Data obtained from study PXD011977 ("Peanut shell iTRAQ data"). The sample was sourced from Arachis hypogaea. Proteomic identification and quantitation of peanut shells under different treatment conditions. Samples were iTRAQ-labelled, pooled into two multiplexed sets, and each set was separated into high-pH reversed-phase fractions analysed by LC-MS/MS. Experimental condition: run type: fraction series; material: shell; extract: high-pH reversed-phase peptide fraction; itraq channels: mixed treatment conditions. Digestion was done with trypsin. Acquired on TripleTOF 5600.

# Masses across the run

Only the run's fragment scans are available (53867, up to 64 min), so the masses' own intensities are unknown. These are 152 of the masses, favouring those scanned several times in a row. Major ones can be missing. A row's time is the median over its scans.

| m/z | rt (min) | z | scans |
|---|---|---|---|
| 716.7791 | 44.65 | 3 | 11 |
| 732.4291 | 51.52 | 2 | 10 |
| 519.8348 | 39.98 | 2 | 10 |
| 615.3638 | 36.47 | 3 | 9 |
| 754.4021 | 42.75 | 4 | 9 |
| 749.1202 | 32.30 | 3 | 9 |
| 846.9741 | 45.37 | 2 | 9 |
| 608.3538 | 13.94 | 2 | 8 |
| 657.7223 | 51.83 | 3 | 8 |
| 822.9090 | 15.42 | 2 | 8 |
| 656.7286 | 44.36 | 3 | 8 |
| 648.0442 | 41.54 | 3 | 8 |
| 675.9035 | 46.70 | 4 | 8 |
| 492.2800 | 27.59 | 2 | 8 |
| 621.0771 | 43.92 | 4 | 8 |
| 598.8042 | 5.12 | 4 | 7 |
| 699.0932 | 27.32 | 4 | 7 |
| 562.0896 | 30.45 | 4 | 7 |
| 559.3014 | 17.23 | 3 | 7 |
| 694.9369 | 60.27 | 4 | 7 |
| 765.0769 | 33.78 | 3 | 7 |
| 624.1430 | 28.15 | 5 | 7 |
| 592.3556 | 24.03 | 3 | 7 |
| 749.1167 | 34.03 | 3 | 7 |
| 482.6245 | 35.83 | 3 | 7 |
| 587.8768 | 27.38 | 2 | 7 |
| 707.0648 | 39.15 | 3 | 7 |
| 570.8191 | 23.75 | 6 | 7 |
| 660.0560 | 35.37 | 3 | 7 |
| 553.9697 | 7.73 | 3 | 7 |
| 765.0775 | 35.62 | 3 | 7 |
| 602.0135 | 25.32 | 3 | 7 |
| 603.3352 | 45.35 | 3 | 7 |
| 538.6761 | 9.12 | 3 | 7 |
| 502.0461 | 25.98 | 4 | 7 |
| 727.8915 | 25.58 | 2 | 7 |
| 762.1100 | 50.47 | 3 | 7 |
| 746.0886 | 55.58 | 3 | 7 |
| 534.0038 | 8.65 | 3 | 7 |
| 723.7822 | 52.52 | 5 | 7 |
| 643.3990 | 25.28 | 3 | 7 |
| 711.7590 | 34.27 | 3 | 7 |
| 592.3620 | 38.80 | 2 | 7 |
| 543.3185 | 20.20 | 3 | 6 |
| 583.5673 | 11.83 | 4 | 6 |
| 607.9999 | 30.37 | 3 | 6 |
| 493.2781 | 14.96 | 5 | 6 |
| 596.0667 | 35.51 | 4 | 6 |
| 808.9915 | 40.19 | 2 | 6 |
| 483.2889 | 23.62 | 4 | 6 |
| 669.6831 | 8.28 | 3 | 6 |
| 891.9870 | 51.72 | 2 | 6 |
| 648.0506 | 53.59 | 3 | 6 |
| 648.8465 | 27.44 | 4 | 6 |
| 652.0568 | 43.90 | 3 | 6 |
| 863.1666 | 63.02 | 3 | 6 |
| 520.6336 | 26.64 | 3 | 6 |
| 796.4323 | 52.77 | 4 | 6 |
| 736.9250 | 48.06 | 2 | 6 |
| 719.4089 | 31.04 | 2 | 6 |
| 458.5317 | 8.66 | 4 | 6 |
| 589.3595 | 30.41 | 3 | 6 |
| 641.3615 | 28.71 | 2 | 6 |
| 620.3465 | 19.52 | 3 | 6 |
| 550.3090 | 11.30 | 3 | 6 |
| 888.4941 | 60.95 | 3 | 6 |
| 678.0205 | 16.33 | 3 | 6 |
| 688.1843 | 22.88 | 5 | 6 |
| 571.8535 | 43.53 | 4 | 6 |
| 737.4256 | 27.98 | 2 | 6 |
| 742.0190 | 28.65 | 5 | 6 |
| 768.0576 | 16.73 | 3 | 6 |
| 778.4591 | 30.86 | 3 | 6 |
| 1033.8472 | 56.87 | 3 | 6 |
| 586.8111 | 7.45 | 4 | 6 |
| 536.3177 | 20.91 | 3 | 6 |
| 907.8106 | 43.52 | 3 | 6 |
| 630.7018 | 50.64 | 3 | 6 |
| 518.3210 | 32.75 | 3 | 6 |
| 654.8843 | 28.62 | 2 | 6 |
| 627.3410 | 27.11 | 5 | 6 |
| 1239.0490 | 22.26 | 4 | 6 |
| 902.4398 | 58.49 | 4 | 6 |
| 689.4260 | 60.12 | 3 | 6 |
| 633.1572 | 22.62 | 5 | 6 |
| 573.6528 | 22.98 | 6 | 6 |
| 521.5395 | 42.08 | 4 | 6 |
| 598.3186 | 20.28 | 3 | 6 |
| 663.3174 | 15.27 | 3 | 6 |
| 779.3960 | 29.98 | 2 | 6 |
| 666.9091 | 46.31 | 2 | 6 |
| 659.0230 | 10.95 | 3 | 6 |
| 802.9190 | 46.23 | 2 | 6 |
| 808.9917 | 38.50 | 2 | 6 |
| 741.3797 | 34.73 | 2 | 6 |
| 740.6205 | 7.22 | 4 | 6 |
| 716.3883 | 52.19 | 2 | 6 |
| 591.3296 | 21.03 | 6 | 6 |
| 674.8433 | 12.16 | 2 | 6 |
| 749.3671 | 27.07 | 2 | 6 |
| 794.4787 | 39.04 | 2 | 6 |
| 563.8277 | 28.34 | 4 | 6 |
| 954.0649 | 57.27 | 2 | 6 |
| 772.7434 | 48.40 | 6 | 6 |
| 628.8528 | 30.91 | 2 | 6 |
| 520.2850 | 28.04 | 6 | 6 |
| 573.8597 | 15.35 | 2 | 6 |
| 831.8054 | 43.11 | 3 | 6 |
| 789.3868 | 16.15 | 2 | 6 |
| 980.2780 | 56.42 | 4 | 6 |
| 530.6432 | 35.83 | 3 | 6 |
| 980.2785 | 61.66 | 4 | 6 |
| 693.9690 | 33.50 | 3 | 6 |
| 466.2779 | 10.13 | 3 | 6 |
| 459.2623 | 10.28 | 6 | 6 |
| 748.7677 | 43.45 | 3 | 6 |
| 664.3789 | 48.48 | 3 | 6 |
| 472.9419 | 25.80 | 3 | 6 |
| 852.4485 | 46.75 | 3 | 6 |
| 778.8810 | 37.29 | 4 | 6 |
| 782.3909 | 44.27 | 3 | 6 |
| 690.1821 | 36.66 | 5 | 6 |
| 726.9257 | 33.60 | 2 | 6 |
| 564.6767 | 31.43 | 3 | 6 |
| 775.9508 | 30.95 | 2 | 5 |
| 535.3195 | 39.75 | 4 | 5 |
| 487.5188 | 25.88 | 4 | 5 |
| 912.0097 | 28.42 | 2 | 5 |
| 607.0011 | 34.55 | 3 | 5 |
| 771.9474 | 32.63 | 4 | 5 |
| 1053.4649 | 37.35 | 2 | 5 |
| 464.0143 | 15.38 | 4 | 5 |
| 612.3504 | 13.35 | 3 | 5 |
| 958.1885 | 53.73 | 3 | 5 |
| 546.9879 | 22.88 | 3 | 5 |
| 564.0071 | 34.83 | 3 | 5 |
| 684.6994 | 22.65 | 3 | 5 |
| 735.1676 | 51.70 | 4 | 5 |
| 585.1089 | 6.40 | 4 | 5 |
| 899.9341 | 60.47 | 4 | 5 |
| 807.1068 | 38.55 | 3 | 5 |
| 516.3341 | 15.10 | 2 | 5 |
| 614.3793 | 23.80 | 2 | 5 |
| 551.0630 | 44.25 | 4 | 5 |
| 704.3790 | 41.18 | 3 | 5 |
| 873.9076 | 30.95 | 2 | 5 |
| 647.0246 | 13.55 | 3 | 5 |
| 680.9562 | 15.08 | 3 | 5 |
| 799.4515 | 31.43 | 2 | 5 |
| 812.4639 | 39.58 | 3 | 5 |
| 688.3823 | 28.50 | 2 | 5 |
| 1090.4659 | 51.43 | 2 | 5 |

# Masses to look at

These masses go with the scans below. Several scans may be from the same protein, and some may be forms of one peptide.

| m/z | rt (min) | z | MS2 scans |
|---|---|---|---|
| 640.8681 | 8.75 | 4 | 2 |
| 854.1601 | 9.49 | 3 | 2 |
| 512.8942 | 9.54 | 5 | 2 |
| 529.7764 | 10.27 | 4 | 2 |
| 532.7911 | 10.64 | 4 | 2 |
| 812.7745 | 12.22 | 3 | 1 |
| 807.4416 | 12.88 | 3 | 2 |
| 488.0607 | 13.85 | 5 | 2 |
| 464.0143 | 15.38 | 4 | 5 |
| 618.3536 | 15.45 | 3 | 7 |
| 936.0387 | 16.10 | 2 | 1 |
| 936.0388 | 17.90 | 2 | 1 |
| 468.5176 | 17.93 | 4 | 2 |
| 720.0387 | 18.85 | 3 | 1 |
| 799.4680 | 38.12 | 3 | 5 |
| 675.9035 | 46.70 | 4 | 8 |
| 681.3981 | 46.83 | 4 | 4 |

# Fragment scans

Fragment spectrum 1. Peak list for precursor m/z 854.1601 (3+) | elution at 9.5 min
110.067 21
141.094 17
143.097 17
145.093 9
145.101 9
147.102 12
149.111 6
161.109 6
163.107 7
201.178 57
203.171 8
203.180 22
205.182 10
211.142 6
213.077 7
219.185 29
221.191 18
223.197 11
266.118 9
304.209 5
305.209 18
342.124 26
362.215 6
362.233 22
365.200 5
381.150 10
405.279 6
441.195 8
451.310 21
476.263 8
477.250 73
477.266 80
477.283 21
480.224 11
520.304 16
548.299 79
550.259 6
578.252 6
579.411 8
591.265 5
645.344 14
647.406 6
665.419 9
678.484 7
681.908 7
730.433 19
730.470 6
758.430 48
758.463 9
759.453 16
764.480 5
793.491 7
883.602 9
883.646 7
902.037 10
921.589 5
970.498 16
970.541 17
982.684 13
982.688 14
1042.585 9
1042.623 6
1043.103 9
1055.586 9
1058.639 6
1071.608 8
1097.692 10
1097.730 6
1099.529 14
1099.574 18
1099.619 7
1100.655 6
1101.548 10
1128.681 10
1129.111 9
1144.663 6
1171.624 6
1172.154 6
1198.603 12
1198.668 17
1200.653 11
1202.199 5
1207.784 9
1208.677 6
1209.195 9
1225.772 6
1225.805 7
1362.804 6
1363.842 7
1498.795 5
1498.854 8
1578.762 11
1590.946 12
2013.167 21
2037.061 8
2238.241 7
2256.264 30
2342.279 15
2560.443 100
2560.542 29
Assignments:
- precursor, 2560.443
- b2, 477.266
- b3, 548.299
- b5, 758.430
- b1, 362.233
- y1, 451.310
- y12, 2013.167
- a5, 730.433
- cleaved tag, 305.209
- b8, 1099.574
- b7, 970.498
- a3, 520.304
- b4, 645.344
- y3, 982.688
- b9, 1198.603
- y8, 1590.946
- b12, 1578.762
- internal-HQD, 381.150
- y5-H2O, 1207.784
- b14^2, 1055.586
- y2, 883.602
- y13^2, 1042.585
- internal-PDEV, 441.195
- y6^2, 681.908
- internal-PDEVH, 578.252
- y5, 1225.772
- y4, 1097.730
- y6, 1362.804
Suggested sequence: [iTRAQ8plex]-GDAPLPDEVHQDVK[iTRAQ8plex]K[iTRAQ8plex], very strong

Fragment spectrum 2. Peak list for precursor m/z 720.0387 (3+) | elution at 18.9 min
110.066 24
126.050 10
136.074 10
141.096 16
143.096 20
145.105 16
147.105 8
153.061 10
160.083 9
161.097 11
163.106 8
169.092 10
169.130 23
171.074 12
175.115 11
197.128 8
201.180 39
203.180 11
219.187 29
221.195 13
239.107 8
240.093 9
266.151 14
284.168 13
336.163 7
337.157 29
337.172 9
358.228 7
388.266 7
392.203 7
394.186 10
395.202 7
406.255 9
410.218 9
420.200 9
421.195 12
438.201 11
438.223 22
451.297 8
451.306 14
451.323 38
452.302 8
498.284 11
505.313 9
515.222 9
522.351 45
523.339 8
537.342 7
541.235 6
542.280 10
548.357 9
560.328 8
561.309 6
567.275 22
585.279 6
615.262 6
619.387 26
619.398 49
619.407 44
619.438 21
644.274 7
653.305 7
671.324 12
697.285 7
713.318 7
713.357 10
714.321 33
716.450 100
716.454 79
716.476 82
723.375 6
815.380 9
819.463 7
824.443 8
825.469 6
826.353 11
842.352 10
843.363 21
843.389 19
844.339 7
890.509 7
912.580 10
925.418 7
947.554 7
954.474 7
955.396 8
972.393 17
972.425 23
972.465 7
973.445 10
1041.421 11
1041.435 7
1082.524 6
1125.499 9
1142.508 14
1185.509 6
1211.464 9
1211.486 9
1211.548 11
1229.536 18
Assignments:
- y4, 716.454
- y2, 522.351
- y3, 619.407
- y1, 451.323
- b7, 842.352
- y6, 912.580
- b6, 713.318
- b3, 336.163
- y11^2, 723.375
Suggested sequence: [Acetyl]-GVHTFEEESTSPVPPAK[iTRAQ8plex], very strong

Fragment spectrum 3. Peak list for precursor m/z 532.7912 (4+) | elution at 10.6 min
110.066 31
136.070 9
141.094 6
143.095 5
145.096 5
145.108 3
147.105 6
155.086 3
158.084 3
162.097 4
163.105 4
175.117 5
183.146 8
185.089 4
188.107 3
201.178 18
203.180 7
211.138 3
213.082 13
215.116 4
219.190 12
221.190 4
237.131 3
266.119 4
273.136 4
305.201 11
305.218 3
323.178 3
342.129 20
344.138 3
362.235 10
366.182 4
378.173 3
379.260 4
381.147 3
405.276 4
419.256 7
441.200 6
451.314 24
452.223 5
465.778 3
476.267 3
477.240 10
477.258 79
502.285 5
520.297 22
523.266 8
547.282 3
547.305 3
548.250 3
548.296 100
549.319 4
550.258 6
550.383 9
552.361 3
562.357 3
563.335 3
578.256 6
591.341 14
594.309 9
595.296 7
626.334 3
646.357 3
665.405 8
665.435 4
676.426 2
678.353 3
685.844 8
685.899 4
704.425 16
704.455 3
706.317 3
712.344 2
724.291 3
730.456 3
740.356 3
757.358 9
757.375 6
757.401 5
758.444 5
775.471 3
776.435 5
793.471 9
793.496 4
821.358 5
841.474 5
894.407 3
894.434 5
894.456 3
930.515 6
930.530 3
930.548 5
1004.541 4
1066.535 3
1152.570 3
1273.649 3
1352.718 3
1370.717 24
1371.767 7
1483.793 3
Compared with scan 1, this peptide measures about 432.32 Da lighter. Shared peaks include that scan's b1, b2, b3, b5 and y1. Moved by the same mass: that scan's y4 to 665.405 (y3 here).
Assignments:
- b3, 548.296
- b2, 477.258
- y1, 451.314
- y9, 1370.717
- a3, 520.297
- internal-PDE, 342.129
- b1, 362.235
- y4, 793.471
- y2, 550.383
- y3, 665.405
- internal-PDEVH, 578.256
- y4-NH3, 776.435
- b5, 758.444
- y8, 1273.649
- internal-HQD, 381.147
- internal-PDEVHQ, 706.317
- y4-H2O, 775.471
- y9-H2O, 1352.718
- y10, 1483.793
- y5, 930.530
- y5^2, 465.778
Suggested sequence: [iTRAQ8plex]-GDAPLPDEVHQDVK[iTRAQ8plex], very strong
Apparently also in the isolation window: [iTRAQ8plex]-NTALHYAAGYGR/3 at m/z 533.28, with y1 175.117, y4 452.223, b3 591.341, b4 704.425, y7 757.358, b5 841.474, b6 1004.541

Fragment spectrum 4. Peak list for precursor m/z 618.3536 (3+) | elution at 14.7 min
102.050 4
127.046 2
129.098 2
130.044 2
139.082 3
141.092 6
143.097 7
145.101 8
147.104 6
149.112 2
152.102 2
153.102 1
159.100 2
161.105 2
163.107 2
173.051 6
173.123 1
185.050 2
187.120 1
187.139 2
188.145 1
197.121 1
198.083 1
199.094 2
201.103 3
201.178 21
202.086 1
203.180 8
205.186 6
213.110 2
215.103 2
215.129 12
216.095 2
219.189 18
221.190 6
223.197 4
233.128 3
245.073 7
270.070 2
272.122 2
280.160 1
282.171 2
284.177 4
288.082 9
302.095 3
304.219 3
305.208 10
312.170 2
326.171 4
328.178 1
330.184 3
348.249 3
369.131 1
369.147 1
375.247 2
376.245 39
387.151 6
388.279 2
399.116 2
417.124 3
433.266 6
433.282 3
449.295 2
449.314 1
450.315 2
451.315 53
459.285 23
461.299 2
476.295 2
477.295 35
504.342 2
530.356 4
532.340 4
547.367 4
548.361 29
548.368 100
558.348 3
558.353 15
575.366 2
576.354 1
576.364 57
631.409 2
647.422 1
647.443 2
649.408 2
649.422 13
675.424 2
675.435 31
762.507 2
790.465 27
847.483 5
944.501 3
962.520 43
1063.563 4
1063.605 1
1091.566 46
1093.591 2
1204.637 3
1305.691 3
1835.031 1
Assignments:
- y2, 548.368
- b3, 576.364
- y1, 451.315
- b8, 1091.566
- b7, 962.520
- b1, 376.245
- b2, 477.295
- b4, 675.435
- b5, 790.465
- b2-H2O, 459.285
- b3-H2O, 558.353
- y3, 649.422
- internal-DGD, 288.082
- internal-VDGD, 387.151
- b6, 847.483
- a8, 1063.563
- b10, 1305.691
- internal-DGDE, 417.124
- b7-H2O, 944.501
- b9, 1204.637
- a1, 348.249
- y4, 762.507
- y3-H2O, 631.409
- internal-VD, 215.103
- a2, 449.295
- internal-VDG, 272.122
- a4, 647.443
- y7, 1063.605
Suggested sequence: [iTRAQ8plex]-ATVVDGDELTPK[iTRAQ8plex], very strong

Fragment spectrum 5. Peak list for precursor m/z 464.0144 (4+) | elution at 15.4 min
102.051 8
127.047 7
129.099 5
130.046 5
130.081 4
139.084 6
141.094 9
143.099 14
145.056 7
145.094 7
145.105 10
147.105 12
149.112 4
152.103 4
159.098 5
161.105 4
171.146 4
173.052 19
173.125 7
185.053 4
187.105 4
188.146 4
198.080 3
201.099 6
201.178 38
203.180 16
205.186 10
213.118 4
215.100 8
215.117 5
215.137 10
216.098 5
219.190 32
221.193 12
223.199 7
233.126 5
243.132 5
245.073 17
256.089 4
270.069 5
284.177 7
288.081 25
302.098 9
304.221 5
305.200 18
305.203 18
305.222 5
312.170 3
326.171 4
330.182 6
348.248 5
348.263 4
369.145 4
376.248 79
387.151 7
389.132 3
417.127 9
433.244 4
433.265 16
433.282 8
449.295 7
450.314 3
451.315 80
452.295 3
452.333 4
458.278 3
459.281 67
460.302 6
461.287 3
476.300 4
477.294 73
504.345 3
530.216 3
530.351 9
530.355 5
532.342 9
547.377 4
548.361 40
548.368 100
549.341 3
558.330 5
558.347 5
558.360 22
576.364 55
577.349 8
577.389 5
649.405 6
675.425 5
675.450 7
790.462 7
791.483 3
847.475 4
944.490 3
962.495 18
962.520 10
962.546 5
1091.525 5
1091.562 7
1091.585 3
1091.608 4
The same neutral mass as scan 4, in a different charge state. Recurring here: that scan's b3, b4, b5, b6, b7, b8, y1 and y2.
Assignments:
- y2, 548.368
- y1, 451.315
- b1, 376.248
- b2, 477.294
- b2-H2O, 459.281
- b3, 576.364
- internal-DGD, 288.081
- b3-H2O, 558.360
- internal-DE, 245.073
- b7, 962.520
- internal-LT, 215.137
- internal-GDE, 302.098
- internal-VD, 215.100
- b8, 1091.562
- b5, 790.462
- internal-VDGD, 387.151
- a2, 449.295
- y2-H2O, 530.355
- b4, 675.425
- internal-EL, 243.132
- b6, 847.475
- b7-H2O, 944.490
Suggested sequence: [iTRAQ8plex]-ATVVDGDELTPK[iTRAQ8plex], very strong

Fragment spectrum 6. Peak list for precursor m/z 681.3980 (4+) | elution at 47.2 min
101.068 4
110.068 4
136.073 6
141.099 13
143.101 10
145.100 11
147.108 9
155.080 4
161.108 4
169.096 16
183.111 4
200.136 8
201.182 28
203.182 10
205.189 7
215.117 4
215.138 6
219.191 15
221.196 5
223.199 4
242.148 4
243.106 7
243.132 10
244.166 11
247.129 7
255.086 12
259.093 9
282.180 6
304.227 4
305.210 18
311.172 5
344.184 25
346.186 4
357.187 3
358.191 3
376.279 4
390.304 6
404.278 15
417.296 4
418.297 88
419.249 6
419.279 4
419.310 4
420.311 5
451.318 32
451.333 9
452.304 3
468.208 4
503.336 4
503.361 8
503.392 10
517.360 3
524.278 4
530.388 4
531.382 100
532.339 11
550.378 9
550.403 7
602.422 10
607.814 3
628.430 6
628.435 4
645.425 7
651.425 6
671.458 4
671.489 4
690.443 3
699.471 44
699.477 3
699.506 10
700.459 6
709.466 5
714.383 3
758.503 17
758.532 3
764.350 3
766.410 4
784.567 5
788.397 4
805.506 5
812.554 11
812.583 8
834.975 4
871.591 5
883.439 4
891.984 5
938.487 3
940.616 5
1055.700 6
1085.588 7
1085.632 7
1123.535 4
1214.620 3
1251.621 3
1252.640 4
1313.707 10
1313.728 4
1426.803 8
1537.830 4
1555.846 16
Assignments:
- b2, 531.382
- b1, 418.297
- b4, 699.471
- y1, 451.318
- internal-PA, 169.096
- y13, 1555.846
- b5, 812.554
- y11, 1313.707
- a2, 503.392
- y2, 550.378
- y12, 1426.803
- a1, 390.304
- internal-IPA, 282.180
- y3, 651.425
- y15^2, 891.984
- y5, 805.506
- b6, 940.616
- y13-H2O, 1537.830
- b3, 628.435
- y10, 1214.620
- y4-H2O, 690.443
- y10^2, 607.814
Suggested sequence: [iTRAQ8plex]-LIPAIQNIEIVEGSGGPGTVK[iTRAQ8plex] with a sodium ion in place of a proton (+21.982 Da) (unlocalised), strong

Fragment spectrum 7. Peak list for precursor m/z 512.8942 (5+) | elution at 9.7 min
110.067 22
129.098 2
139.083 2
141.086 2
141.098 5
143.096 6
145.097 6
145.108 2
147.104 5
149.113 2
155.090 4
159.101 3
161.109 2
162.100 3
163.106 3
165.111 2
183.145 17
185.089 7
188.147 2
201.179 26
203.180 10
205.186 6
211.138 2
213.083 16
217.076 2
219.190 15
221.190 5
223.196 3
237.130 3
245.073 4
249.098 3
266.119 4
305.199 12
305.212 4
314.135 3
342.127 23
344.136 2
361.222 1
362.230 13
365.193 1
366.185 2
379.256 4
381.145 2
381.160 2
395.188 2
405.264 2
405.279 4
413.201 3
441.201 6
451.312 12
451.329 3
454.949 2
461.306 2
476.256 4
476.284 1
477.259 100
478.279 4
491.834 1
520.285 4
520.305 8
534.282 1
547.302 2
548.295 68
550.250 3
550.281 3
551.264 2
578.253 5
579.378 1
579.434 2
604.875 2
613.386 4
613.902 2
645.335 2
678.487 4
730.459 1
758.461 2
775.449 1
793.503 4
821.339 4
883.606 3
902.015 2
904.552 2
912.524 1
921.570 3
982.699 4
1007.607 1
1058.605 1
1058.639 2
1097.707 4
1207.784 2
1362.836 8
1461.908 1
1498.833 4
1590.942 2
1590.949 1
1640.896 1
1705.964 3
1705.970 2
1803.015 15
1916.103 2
The same neutral mass as scan 1, in a different charge state and at about the same time. Shared peaks include that scan's b1, b2, b3, y1, y2, y3, y4 and y8.
Assignments:
- b2, 477.259
- b3, 548.295
- internal-PDE, 342.127
- y10, 1803.015
- b1, 362.230
- y1, 451.312
- y6, 1362.836
- a3, 520.305
- internal-PDEVH, 578.253
- y5^2, 613.386
- y3, 982.699
- y4, 1097.707
- cleaved tag, 305.212
- y2, 883.606
- y8, 1590.942
- y10^2, 902.015
- y5-NH3^2, 604.875
- y5-H2O, 1207.784
- y6^3, 454.949
- y9, 1705.970
- y11, 1916.103
- y7, 1461.908
- internal-VHQ, 365.193
Suggested sequence: [iTRAQ8plex]-GDAPLPDEVHQDVK[iTRAQ8plex]K[iTRAQ8plex], very strong

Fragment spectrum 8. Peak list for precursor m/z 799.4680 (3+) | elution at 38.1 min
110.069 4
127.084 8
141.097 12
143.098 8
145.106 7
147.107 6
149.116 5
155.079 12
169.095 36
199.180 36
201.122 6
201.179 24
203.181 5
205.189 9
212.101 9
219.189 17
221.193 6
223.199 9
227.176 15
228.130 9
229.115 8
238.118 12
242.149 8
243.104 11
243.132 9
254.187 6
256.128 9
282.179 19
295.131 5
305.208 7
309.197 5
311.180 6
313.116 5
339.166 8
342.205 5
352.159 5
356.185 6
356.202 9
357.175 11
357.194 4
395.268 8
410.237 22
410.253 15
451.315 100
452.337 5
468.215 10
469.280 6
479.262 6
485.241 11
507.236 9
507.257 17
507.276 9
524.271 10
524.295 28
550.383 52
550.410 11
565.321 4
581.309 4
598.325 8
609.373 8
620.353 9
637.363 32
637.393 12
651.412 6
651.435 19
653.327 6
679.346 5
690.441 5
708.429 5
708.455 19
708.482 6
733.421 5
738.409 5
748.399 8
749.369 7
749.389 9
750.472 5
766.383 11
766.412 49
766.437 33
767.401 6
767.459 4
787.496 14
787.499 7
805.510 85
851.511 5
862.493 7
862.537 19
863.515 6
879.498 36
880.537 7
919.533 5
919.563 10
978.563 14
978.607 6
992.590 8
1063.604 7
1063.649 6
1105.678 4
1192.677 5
Against scan 6, this peptide measures about 326.18 Da lighter. The peaks in common include scan 6's y1, y2, y3 and y5.
Assignments:
- y1, 451.315
- y5, 805.510
- y2, 550.383
- a2, 199.180
- y11-H2O^2, 637.363
- internal-PAIQ, 410.237
- y6, 862.537
- y4, 708.455
- y3, 651.435
- b2, 227.176
- internal-PGT-H2O, 238.118
- internal-NIE, 357.175
- y7, 919.563
- internal-PGT, 256.128
- internal-NIE-H2O, 339.166
- b9, 992.590
- b4, 395.268
- y9, 1063.604
- y5-H2O, 787.499
- internal-IQNI, 469.280
- internal-EIV, 342.205
- b7-NH3, 733.421
- y4-H2O, 690.441
- b10, 1105.678
Suggested sequence: LIPAIQNIEIVEGSGGPGTVK[iTRAQ8plex], very strong

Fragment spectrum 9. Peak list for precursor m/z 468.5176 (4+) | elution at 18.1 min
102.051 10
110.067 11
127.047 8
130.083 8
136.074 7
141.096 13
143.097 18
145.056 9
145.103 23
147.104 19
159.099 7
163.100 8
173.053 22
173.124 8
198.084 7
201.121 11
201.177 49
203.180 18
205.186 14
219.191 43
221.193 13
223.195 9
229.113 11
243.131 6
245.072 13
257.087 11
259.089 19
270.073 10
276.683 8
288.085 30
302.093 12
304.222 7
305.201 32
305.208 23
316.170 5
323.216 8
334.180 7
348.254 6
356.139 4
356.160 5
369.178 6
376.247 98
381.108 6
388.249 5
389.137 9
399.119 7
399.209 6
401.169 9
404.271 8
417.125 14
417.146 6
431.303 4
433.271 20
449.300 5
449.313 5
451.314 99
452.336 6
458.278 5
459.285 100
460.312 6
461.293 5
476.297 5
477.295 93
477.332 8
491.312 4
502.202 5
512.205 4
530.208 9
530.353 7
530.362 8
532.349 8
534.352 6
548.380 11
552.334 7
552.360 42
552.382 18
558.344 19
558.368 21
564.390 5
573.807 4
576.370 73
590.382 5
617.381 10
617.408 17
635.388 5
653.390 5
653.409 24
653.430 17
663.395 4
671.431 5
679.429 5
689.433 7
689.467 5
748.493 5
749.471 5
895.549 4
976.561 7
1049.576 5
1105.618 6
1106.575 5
Assignments:
- b2-H2O, 459.285
- y1, 451.314
- b1, 376.247
- b2, 477.295
- b3, 576.370
- y2, 552.360
- y3, 653.409
- cleaved tag, 305.208
- b3-H2O, 558.344
- internal-DGDE, 417.125
- internal-GDE, 302.093
- y2^2, 276.683
- b4, 689.433
- y2-H2O, 534.352
- a1, 348.254
- y7-H2O, 1049.576
- y3-H2O, 635.388
- b4-H2O, 671.431
- a2, 449.300
- y4-H2O, 748.493
- y4-NH3, 749.471
- y5, 895.549
Suggested sequence: [iTRAQ8plex]-ATVIDGDELTTK[iTRAQ8plex], very strong

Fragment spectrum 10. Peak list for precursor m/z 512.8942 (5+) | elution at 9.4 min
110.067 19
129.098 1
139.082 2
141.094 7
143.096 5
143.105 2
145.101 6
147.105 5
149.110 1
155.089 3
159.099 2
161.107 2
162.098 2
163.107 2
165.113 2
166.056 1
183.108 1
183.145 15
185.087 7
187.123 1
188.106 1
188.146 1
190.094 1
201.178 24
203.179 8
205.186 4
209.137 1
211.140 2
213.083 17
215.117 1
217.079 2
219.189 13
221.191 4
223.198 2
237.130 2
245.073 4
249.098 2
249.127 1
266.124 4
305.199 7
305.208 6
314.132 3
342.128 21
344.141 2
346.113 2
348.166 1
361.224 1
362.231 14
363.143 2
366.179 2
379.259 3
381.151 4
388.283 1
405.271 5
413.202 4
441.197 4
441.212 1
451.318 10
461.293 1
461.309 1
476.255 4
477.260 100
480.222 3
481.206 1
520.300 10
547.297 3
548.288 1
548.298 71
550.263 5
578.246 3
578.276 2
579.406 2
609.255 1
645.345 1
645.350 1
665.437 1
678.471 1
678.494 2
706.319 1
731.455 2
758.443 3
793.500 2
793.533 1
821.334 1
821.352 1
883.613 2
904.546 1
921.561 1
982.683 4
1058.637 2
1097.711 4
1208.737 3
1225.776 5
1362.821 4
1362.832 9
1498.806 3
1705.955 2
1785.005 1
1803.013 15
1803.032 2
Same precursor as scan 7 and at about the same time. Shared peaks include that scan's b3, y1, y2, y3, y4, y6, y9 and y10.
Assignments:
- b2, 477.260
- b3, 548.298
- internal-PDE, 342.128
- y10, 1803.013
- b1, 362.231
- a3, 520.300
- y1, 451.318
- y6, 1362.832
- y5, 1225.776
- internal-PDEV, 441.197
- y4, 1097.711
- internal-HQ, 266.124
- y3, 982.683
- internal-HQD, 381.151
- y5-NH3, 1208.737
- internal-VHQD, 480.222
- b5, 758.443
- y2, 883.613
- internal-EVH, 366.179
- y9, 1705.955
- y7^2, 731.455
- b4, 645.350
- y10-H2O, 1785.005
- internal-EVH-H2O, 348.166
- internal-DEVH, 481.206
- internal-PDEVHQ, 706.319
Suggested sequence: [iTRAQ8plex]-GDAPLPDEVHQDVK[iTRAQ8plex]K[iTRAQ8plex], very strong

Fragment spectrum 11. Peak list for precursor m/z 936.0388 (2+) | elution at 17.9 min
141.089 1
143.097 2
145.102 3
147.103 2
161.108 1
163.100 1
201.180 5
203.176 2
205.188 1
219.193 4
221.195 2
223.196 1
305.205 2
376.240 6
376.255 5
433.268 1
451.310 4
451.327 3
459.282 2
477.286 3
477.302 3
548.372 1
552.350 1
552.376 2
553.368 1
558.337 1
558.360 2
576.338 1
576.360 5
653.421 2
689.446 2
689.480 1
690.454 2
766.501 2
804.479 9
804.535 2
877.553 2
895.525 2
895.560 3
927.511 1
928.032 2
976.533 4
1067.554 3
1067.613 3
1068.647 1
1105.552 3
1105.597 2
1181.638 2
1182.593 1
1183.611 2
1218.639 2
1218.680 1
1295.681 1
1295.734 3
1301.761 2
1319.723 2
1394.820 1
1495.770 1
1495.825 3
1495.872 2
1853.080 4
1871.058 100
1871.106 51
The same neutral mass as scan 9, in a different charge state and at about the same time. Shared peaks include scan 9's b1, b2, b3, b4, y1 and y3.
Assignments:
- precursor, 1871.058
- b5, 804.479
- b1, 376.255
- b3, 576.360
- b7, 976.533
- y1, 451.310
- b8, 1105.552
- b2, 477.302
- y11, 1495.825
- b10, 1319.723
- b3-H2O, 558.360
- b9, 1218.639
- y4, 766.501
- y3, 653.421
- y5, 895.525
- b4, 689.446
- y2, 552.376
- b2-H2O, 459.282
- precursor-NH3^2, 927.511
- y9, 1295.681
- a3, 548.372
- y8, 1182.593
Suggested sequence: [iTRAQ8plex]-ATVIDGDELTTK[iTRAQ8plex], very strong

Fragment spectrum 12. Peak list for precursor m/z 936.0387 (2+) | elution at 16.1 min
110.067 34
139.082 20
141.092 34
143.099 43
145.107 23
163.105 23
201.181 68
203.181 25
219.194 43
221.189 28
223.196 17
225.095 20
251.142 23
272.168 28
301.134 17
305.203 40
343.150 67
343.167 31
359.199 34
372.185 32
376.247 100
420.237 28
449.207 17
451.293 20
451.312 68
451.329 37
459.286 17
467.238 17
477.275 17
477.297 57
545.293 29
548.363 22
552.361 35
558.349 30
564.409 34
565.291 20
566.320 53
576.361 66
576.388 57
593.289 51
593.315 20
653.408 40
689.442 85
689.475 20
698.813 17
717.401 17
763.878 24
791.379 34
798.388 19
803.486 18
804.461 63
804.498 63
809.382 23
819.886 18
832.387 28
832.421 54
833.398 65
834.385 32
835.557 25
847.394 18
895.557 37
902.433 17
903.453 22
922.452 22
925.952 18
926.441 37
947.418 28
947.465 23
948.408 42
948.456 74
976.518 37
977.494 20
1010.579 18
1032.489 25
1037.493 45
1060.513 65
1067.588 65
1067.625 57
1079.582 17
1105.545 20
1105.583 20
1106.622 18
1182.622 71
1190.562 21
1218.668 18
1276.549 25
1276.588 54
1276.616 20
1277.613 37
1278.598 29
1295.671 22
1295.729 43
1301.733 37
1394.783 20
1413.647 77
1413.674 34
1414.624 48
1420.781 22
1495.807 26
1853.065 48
Same precursor as scan 11, but 2 min earlier. Shared peaks include that scan's b1, b2, b3, b4, b7, y1, y3 and y11.
Assignments:
- b1, 376.247
- b4, 689.442
- y8, 1182.622
- y1, 451.312
- b3, 576.361
- y7, 1067.588
- b2, 477.297
- y3, 653.408
- y5, 895.557
- b7, 976.518
- y2, 552.361
- b3-H2O, 558.349
- y11, 1495.807
- a3, 548.363
- b8, 1105.583
- y10, 1394.783
- y6, 1010.579
- b9, 1218.668
- b2-H2O, 459.286
Suggested sequence: [iTRAQ8plex]-ATVIDGDELTTK[iTRAQ8plex], very strong

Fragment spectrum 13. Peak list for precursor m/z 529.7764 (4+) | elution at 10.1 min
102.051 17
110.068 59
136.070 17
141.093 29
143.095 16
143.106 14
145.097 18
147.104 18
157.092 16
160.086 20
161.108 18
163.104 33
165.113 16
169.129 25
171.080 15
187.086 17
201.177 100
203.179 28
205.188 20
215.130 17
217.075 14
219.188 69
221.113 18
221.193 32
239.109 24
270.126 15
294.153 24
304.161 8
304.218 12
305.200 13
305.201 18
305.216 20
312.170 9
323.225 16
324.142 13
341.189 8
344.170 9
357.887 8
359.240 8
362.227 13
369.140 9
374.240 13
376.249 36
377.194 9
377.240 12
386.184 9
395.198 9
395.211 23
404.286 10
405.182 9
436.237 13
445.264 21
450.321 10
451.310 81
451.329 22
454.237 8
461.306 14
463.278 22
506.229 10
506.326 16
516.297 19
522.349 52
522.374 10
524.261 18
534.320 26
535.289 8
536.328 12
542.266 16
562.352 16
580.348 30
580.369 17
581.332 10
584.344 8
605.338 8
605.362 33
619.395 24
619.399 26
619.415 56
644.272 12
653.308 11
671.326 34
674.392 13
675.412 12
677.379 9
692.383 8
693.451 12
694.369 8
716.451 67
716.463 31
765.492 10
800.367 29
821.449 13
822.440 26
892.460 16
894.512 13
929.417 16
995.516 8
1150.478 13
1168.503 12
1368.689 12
Compared with scan 2, this peptide measures about 42.02 Da lighter. Recurring here: scan 2's y2, y3 and y4. Moved by the same mass: that scan's b3 to 294.153.
Assignments:
- y1, 451.310
- Imm-H, 110.068
- y3, 619.415
- y2, 522.349
- b6, 671.326
- y4, 716.463
- b7, 800.367
- b3, 294.153
- b5-H2O, 524.261
- b8, 929.417
- b5, 542.266
- b6-H2O, 653.308
- internal-HTF, 386.184
- b4-H2O, 377.194
- b4, 395.198
Suggested sequence: GVHTFEEESTSPVPPAK[iTRAQ8plex], very strong

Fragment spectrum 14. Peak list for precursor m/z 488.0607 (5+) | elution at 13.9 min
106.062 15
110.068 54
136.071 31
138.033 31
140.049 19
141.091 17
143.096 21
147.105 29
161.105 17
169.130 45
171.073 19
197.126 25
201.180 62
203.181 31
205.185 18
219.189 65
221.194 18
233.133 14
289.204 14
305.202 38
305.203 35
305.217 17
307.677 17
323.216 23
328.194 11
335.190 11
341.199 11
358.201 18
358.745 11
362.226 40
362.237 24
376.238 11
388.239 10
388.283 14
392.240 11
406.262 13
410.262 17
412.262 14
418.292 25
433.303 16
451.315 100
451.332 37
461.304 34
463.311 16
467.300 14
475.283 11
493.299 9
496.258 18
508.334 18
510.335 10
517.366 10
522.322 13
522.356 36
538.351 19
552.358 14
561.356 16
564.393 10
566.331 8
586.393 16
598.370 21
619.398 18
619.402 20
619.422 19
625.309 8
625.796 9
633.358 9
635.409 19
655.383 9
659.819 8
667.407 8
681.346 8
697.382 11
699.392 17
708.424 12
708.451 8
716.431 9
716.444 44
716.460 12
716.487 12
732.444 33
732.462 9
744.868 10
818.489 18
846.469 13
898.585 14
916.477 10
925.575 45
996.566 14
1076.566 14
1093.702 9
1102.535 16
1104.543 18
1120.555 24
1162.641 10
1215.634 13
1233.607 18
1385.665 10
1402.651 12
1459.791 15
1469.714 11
Against scan 13, the neutral mass is about 320.19 Da heavier. Recurring here: scan 13's y1, y2, y3 and y4. Moved by the same mass: scan 13's b7 to 1120.555.
Assignments:
- y1, 451.315
- y2, 522.356
- b2, 461.304
- b1, 362.237
- b7, 1120.555
- y3, 619.402
- b4^2, 358.201
- b6^2, 496.258
- b3^2, 307.677
- a2, 433.303
- b7-H2O, 1102.535
- y4, 716.460
- b4-H2O, 697.382
- b8^2, 625.309
- b9-H2O^2, 659.819
Suggested sequence: [iTRAQ8plex]-GVH[Oxidation]TFEEESTSPVPPAK[iTRAQ8plex], moderate

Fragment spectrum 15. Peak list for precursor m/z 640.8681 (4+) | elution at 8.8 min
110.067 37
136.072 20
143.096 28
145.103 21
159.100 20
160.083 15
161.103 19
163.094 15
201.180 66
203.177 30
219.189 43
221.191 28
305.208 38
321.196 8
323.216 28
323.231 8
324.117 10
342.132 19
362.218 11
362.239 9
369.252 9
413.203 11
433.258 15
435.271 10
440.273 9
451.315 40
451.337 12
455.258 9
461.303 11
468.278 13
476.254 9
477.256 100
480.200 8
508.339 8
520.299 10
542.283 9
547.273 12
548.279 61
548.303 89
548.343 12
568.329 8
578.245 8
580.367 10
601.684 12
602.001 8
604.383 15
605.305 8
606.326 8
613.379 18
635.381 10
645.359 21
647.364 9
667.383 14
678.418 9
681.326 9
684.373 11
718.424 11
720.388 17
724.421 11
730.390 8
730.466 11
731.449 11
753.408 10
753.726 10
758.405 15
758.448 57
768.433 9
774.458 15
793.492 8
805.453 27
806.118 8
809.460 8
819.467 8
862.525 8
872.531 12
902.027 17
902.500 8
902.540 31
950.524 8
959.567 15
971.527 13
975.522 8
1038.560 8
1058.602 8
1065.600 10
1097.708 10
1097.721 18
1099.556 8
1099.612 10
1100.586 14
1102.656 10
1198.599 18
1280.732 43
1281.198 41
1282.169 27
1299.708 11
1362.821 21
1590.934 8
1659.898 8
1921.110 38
Same neutral mass as scan 7, in a different charge state. Recurring here: scan 7's b2, b3, y1, y4, y5^2, y6, y8 and y10^2.
Assignments:
- b2, 477.256
- b3, 548.303
- b5, 758.448
- precursor^2, 1280.732
- y1, 451.315
- b4, 645.359
- y6, 1362.821
- y5^2, 613.379
- y10^2, 902.027
- y5-H2O^2, 604.383
- y10^3, 601.684
- y7^2, 731.449
- a3, 520.299
- y4, 1097.708
- b1, 362.239
- y8, 1590.934
- b8, 1099.556
Suggested sequence: [iTRAQ8plex]-GDAPLPDEVHQDVK[iTRAQ8plex]K[iTRAQ8plex], very strong

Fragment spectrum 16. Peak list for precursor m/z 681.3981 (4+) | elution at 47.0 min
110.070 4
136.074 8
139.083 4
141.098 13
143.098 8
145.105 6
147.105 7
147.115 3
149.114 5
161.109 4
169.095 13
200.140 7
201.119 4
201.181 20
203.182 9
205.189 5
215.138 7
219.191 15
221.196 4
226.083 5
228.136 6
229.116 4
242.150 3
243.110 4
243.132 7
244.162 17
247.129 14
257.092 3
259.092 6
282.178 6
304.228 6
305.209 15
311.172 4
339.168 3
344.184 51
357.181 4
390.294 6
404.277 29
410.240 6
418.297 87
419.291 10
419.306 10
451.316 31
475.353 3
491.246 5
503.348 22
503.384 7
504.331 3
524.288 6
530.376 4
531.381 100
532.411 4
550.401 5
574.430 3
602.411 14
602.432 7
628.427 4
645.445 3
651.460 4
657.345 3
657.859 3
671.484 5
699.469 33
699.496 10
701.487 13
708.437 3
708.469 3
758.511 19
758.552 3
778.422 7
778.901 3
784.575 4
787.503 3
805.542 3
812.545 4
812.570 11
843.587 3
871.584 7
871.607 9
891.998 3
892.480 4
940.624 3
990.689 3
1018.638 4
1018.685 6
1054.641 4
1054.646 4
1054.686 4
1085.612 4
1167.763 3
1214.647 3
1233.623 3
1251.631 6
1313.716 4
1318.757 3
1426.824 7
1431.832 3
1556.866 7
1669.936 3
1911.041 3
Same precursor as scan 6 and at about the same time. The peaks in common include that scan's b2, b3, b4, b5, b6, y1, y10 and y11.
Assignments:
- b2, 531.381
- b1, 418.297
- b4, 699.469
- y1, 451.316
- a2, 503.384
- y13^2, 778.422
- a1, 390.294
- internal-PAIQ, 410.240
- y11, 1313.716
- b3, 628.427
- b5, 812.545
- b7, 1054.646
- b6, 940.624
- y16, 1911.041
- y10, 1214.647
- y5-H2O, 787.503
- y4, 708.469
- y11^2, 657.345
- b8, 1167.763
Suggested sequence: [iTRAQ8plex]-LIPAIQNIEIVEGSGGPGTVK[iTRAQ8plex] + a sodium ion in place of a proton (+21.982 Da) (site open), strong

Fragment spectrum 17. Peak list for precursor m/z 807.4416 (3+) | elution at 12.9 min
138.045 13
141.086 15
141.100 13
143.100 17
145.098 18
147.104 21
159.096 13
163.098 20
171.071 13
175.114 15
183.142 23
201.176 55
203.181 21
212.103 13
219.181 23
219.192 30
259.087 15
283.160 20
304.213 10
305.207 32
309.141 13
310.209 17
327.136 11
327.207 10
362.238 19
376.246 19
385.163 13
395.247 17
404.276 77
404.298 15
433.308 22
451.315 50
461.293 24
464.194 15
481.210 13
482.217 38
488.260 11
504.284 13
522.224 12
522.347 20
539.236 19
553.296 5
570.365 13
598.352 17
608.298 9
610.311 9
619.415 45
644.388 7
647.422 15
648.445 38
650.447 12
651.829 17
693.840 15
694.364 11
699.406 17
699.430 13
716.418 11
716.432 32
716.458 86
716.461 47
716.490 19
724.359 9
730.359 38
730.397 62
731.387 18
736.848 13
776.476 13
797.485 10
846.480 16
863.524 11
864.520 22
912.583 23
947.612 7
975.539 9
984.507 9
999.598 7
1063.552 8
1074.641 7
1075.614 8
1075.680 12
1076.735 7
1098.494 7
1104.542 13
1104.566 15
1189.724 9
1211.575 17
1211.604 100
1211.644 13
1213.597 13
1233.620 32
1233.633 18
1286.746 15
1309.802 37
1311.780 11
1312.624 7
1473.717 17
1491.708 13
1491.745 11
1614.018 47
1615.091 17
Compared with scan 13, the neutral mass is about 304.23 Da heavier. Recurring here: scan 13's y1, y2, y3 and y4. Shifted by that mass: scan 13's b5 to 846.480, b6 to 975.539, b8 to 1233.620.
Assignments:
- y1, 451.315
- y4, 716.461
- y3, 619.415
- b8, 1233.620
- y6, 912.583
- a2, 433.308
- y2, 522.347
- b1, 362.238
- y3^2, 310.209
- b4, 699.406
- b3, 598.352
- b9-H2O^2, 651.829
- b5, 846.480
- b7, 1104.566
- y4-NH3, 699.430
- a3, 570.365
- b6^2, 488.260
- b8-H2O^2, 608.298
- b6, 975.539
- y7, 999.598
Suggested sequence: [iTRAQ8plex]-GVHTFEEESTSPVPPAK[iTRAQ8plex], very strong

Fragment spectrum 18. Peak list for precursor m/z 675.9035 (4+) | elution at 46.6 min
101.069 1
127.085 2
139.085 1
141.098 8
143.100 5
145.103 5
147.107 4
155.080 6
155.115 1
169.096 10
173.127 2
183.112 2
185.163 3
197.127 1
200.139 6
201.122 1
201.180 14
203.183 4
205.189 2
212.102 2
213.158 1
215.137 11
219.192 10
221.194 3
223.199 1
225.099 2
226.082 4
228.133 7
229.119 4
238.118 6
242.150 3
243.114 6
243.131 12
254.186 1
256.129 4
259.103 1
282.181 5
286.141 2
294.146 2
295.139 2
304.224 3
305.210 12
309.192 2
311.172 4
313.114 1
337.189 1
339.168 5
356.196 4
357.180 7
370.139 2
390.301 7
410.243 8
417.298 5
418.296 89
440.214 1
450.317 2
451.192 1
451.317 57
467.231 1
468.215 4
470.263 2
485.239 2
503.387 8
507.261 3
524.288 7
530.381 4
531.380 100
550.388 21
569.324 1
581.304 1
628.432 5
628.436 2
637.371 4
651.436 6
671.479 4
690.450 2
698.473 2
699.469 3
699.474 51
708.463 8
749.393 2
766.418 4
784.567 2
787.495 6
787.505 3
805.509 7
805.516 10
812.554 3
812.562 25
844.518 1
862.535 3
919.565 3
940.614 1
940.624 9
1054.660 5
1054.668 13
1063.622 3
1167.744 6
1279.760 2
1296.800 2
Against scan 8, this peptide measures about 304.20 Da heavier. The peaks in common include scan 8's y1, y2, y3, y4, y5, y6, y7 and y9. Shifted by that mass: that scan's b2 to 531.380, b4 to 699.469, b9 to 1296.800.
Assignments:
- b2, 531.380
- b1, 418.296
- y1, 451.317
- y2, 550.388
- y4, 708.463
- internal-PAIQ, 410.243
- a2, 503.387
- internal-PAIQN, 524.288
- y5, 805.509
- internal-NI, 228.133
- internal-NIE, 357.180
- a1, 390.301
- internal-GP, 155.080
- internal-NI-CO, 200.139
- y3, 651.436
- b8, 1167.744
- internal-PGT-H2O, 238.118
- y5-H2O, 787.495
- b7, 1054.660
- internal-NIE-H2O, 339.168
- internal-IPA, 282.181
- b3, 628.432
- internal-PAIQNI, 637.371
- internal-PGT, 256.129
- internal-IQN, 356.196
- internal-VE, 229.119
- a4, 671.479
- y9, 1063.622
- b5, 812.554
- b4, 699.469
- internal-IV-CO, 185.163
- y6, 862.535
- y7, 919.565
- internal-IQ, 242.150
- b9, 1296.800
- a5, 784.567
- internal-QNIE, 485.239
- b9-NH3, 1279.760
- y4-H2O, 690.450
- internal-NIEI, 470.263
- internal-GGP, 212.102
- internal-VEG, 286.141
- internal-TV-H2O, 183.112
- internal-TV, 201.122
- y6-H2O, 844.518
- internal-IV, 213.158
- internal-GSGG, 259.103
- b6, 940.614
Suggested sequence: [iTRAQ8plex]-LIPAIQNIEIVEGSGGPGTVK[iTRAQ8plex], very strong

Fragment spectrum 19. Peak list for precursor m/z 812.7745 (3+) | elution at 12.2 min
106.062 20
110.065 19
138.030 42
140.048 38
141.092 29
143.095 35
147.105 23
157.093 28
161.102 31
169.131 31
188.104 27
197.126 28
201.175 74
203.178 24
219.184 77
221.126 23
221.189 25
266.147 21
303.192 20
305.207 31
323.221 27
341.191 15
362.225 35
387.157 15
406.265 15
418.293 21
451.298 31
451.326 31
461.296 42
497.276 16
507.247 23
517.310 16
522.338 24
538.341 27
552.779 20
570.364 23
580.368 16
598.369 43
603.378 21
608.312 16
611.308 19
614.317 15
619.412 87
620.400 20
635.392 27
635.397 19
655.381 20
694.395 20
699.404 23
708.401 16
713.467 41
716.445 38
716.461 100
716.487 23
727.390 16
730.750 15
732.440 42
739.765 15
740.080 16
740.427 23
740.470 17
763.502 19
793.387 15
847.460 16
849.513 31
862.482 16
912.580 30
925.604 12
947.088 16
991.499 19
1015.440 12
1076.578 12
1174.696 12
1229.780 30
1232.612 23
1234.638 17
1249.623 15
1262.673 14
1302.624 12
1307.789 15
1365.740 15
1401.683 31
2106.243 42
Assignments: -
Suggested sequence: no peptide assigned

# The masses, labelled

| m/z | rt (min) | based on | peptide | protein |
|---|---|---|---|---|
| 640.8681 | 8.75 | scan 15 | [iTRAQ8plex]-GDAPLPDEVHQDVK[iTRAQ8plex]K[iTRAQ8plex] | Bet v I/Major latex protein domain-containing protein (A0A444ZFF7) |
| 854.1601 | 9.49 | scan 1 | [iTRAQ8plex]-GDAPLPDEVHQDVK[iTRAQ8plex]K[iTRAQ8plex] | Bet v I/Major latex protein domain-containing protein (A0A444ZFF7) |
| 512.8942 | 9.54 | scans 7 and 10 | [iTRAQ8plex]-GDAPLPDEVHQDVK[iTRAQ8plex]K[iTRAQ8plex] | Bet v I/Major latex protein domain-containing protein (A0A444ZFF7) |
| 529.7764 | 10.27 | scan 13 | GVHTFEEESTSPVPPAK[iTRAQ8plex] | Bet v I/Major latex protein domain-containing protein (A0A444ZFF7) |
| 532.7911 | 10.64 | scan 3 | [iTRAQ8plex]-GDAPLPDEVHQDVK[iTRAQ8plex] | Bet v I/Major latex protein domain-containing protein (A0A444ZFF7) |
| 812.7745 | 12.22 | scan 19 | no label | - |
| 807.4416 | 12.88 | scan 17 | [iTRAQ8plex]-GVHTFEEESTSPVPPAK[iTRAQ8plex] | Bet v I/Major latex protein domain-containing protein (A0A444ZFF7) |
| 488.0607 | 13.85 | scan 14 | [iTRAQ8plex]-GVH[Oxidation]TFEEESTSPVPPAK[iTRAQ8plex] (uncertain) | Bet v I/Major latex protein domain-containing protein (A0A444ZFF7), if the peptide is right |
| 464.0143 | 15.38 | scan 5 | [iTRAQ8plex]-ATVVDGDELTPK[iTRAQ8plex] | a variant or close relative of Bet v I/Major latex protein domain-containing protein (A0A444ZFF7) |
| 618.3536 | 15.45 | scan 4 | [iTRAQ8plex]-ATVVDGDELTPK[iTRAQ8plex] | a variant or close relative of Bet v I/Major latex protein domain-containing protein (A0A444ZFF7) |
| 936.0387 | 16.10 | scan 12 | [iTRAQ8plex]-ATVIDGDELTTK[iTRAQ8plex] | Bet v I/Major latex protein domain-containing protein (A0A444ZFF7) |
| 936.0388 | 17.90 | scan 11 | [iTRAQ8plex]-ATVIDGDELTTK[iTRAQ8plex] | Bet v I/Major latex protein domain-containing protein (A0A444ZFF7) |
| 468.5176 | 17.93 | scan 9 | [iTRAQ8plex]-ATVIDGDELTTK[iTRAQ8plex] | Bet v I/Major latex protein domain-containing protein (A0A444ZFF7) |
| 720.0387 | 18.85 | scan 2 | [Acetyl]-GVHTFEEESTSPVPPAK[iTRAQ8plex] | Bet v I/Major latex protein domain-containing protein (A0A444ZFF7) |
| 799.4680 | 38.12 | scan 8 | LIPAIQNIEIVEGSGGPGTVK[iTRAQ8plex] | Bet v I/Major latex protein domain-containing protein (A0A444ZFF7) |
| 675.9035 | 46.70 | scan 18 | [iTRAQ8plex]-LIPAIQNIEIVEGSGGPGTVK[iTRAQ8plex] | Bet v I/Major latex protein domain-containing protein (A0A444ZFF7) |
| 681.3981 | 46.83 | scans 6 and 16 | [iTRAQ8plex]-LIPAIQNIEIVEGSGGPGTVK[iTRAQ8plex] plus a sodium ion in place of a proton (+21.982 Da), site not determined | Bet v I/Major latex protein domain-containing protein (A0A444ZFF7) |

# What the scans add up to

- Scans 1, 2, 3, 4, 5, 6, 7, 8, 9, 10, 11, 12, 13, 15, 16, 17 and 18: 6 peptides of Bet v I/Major latex protein domain-containing protein (Ahy_B04g070188, A0A444ZFF7) or of its close relatives. Scan 14 may belong here too.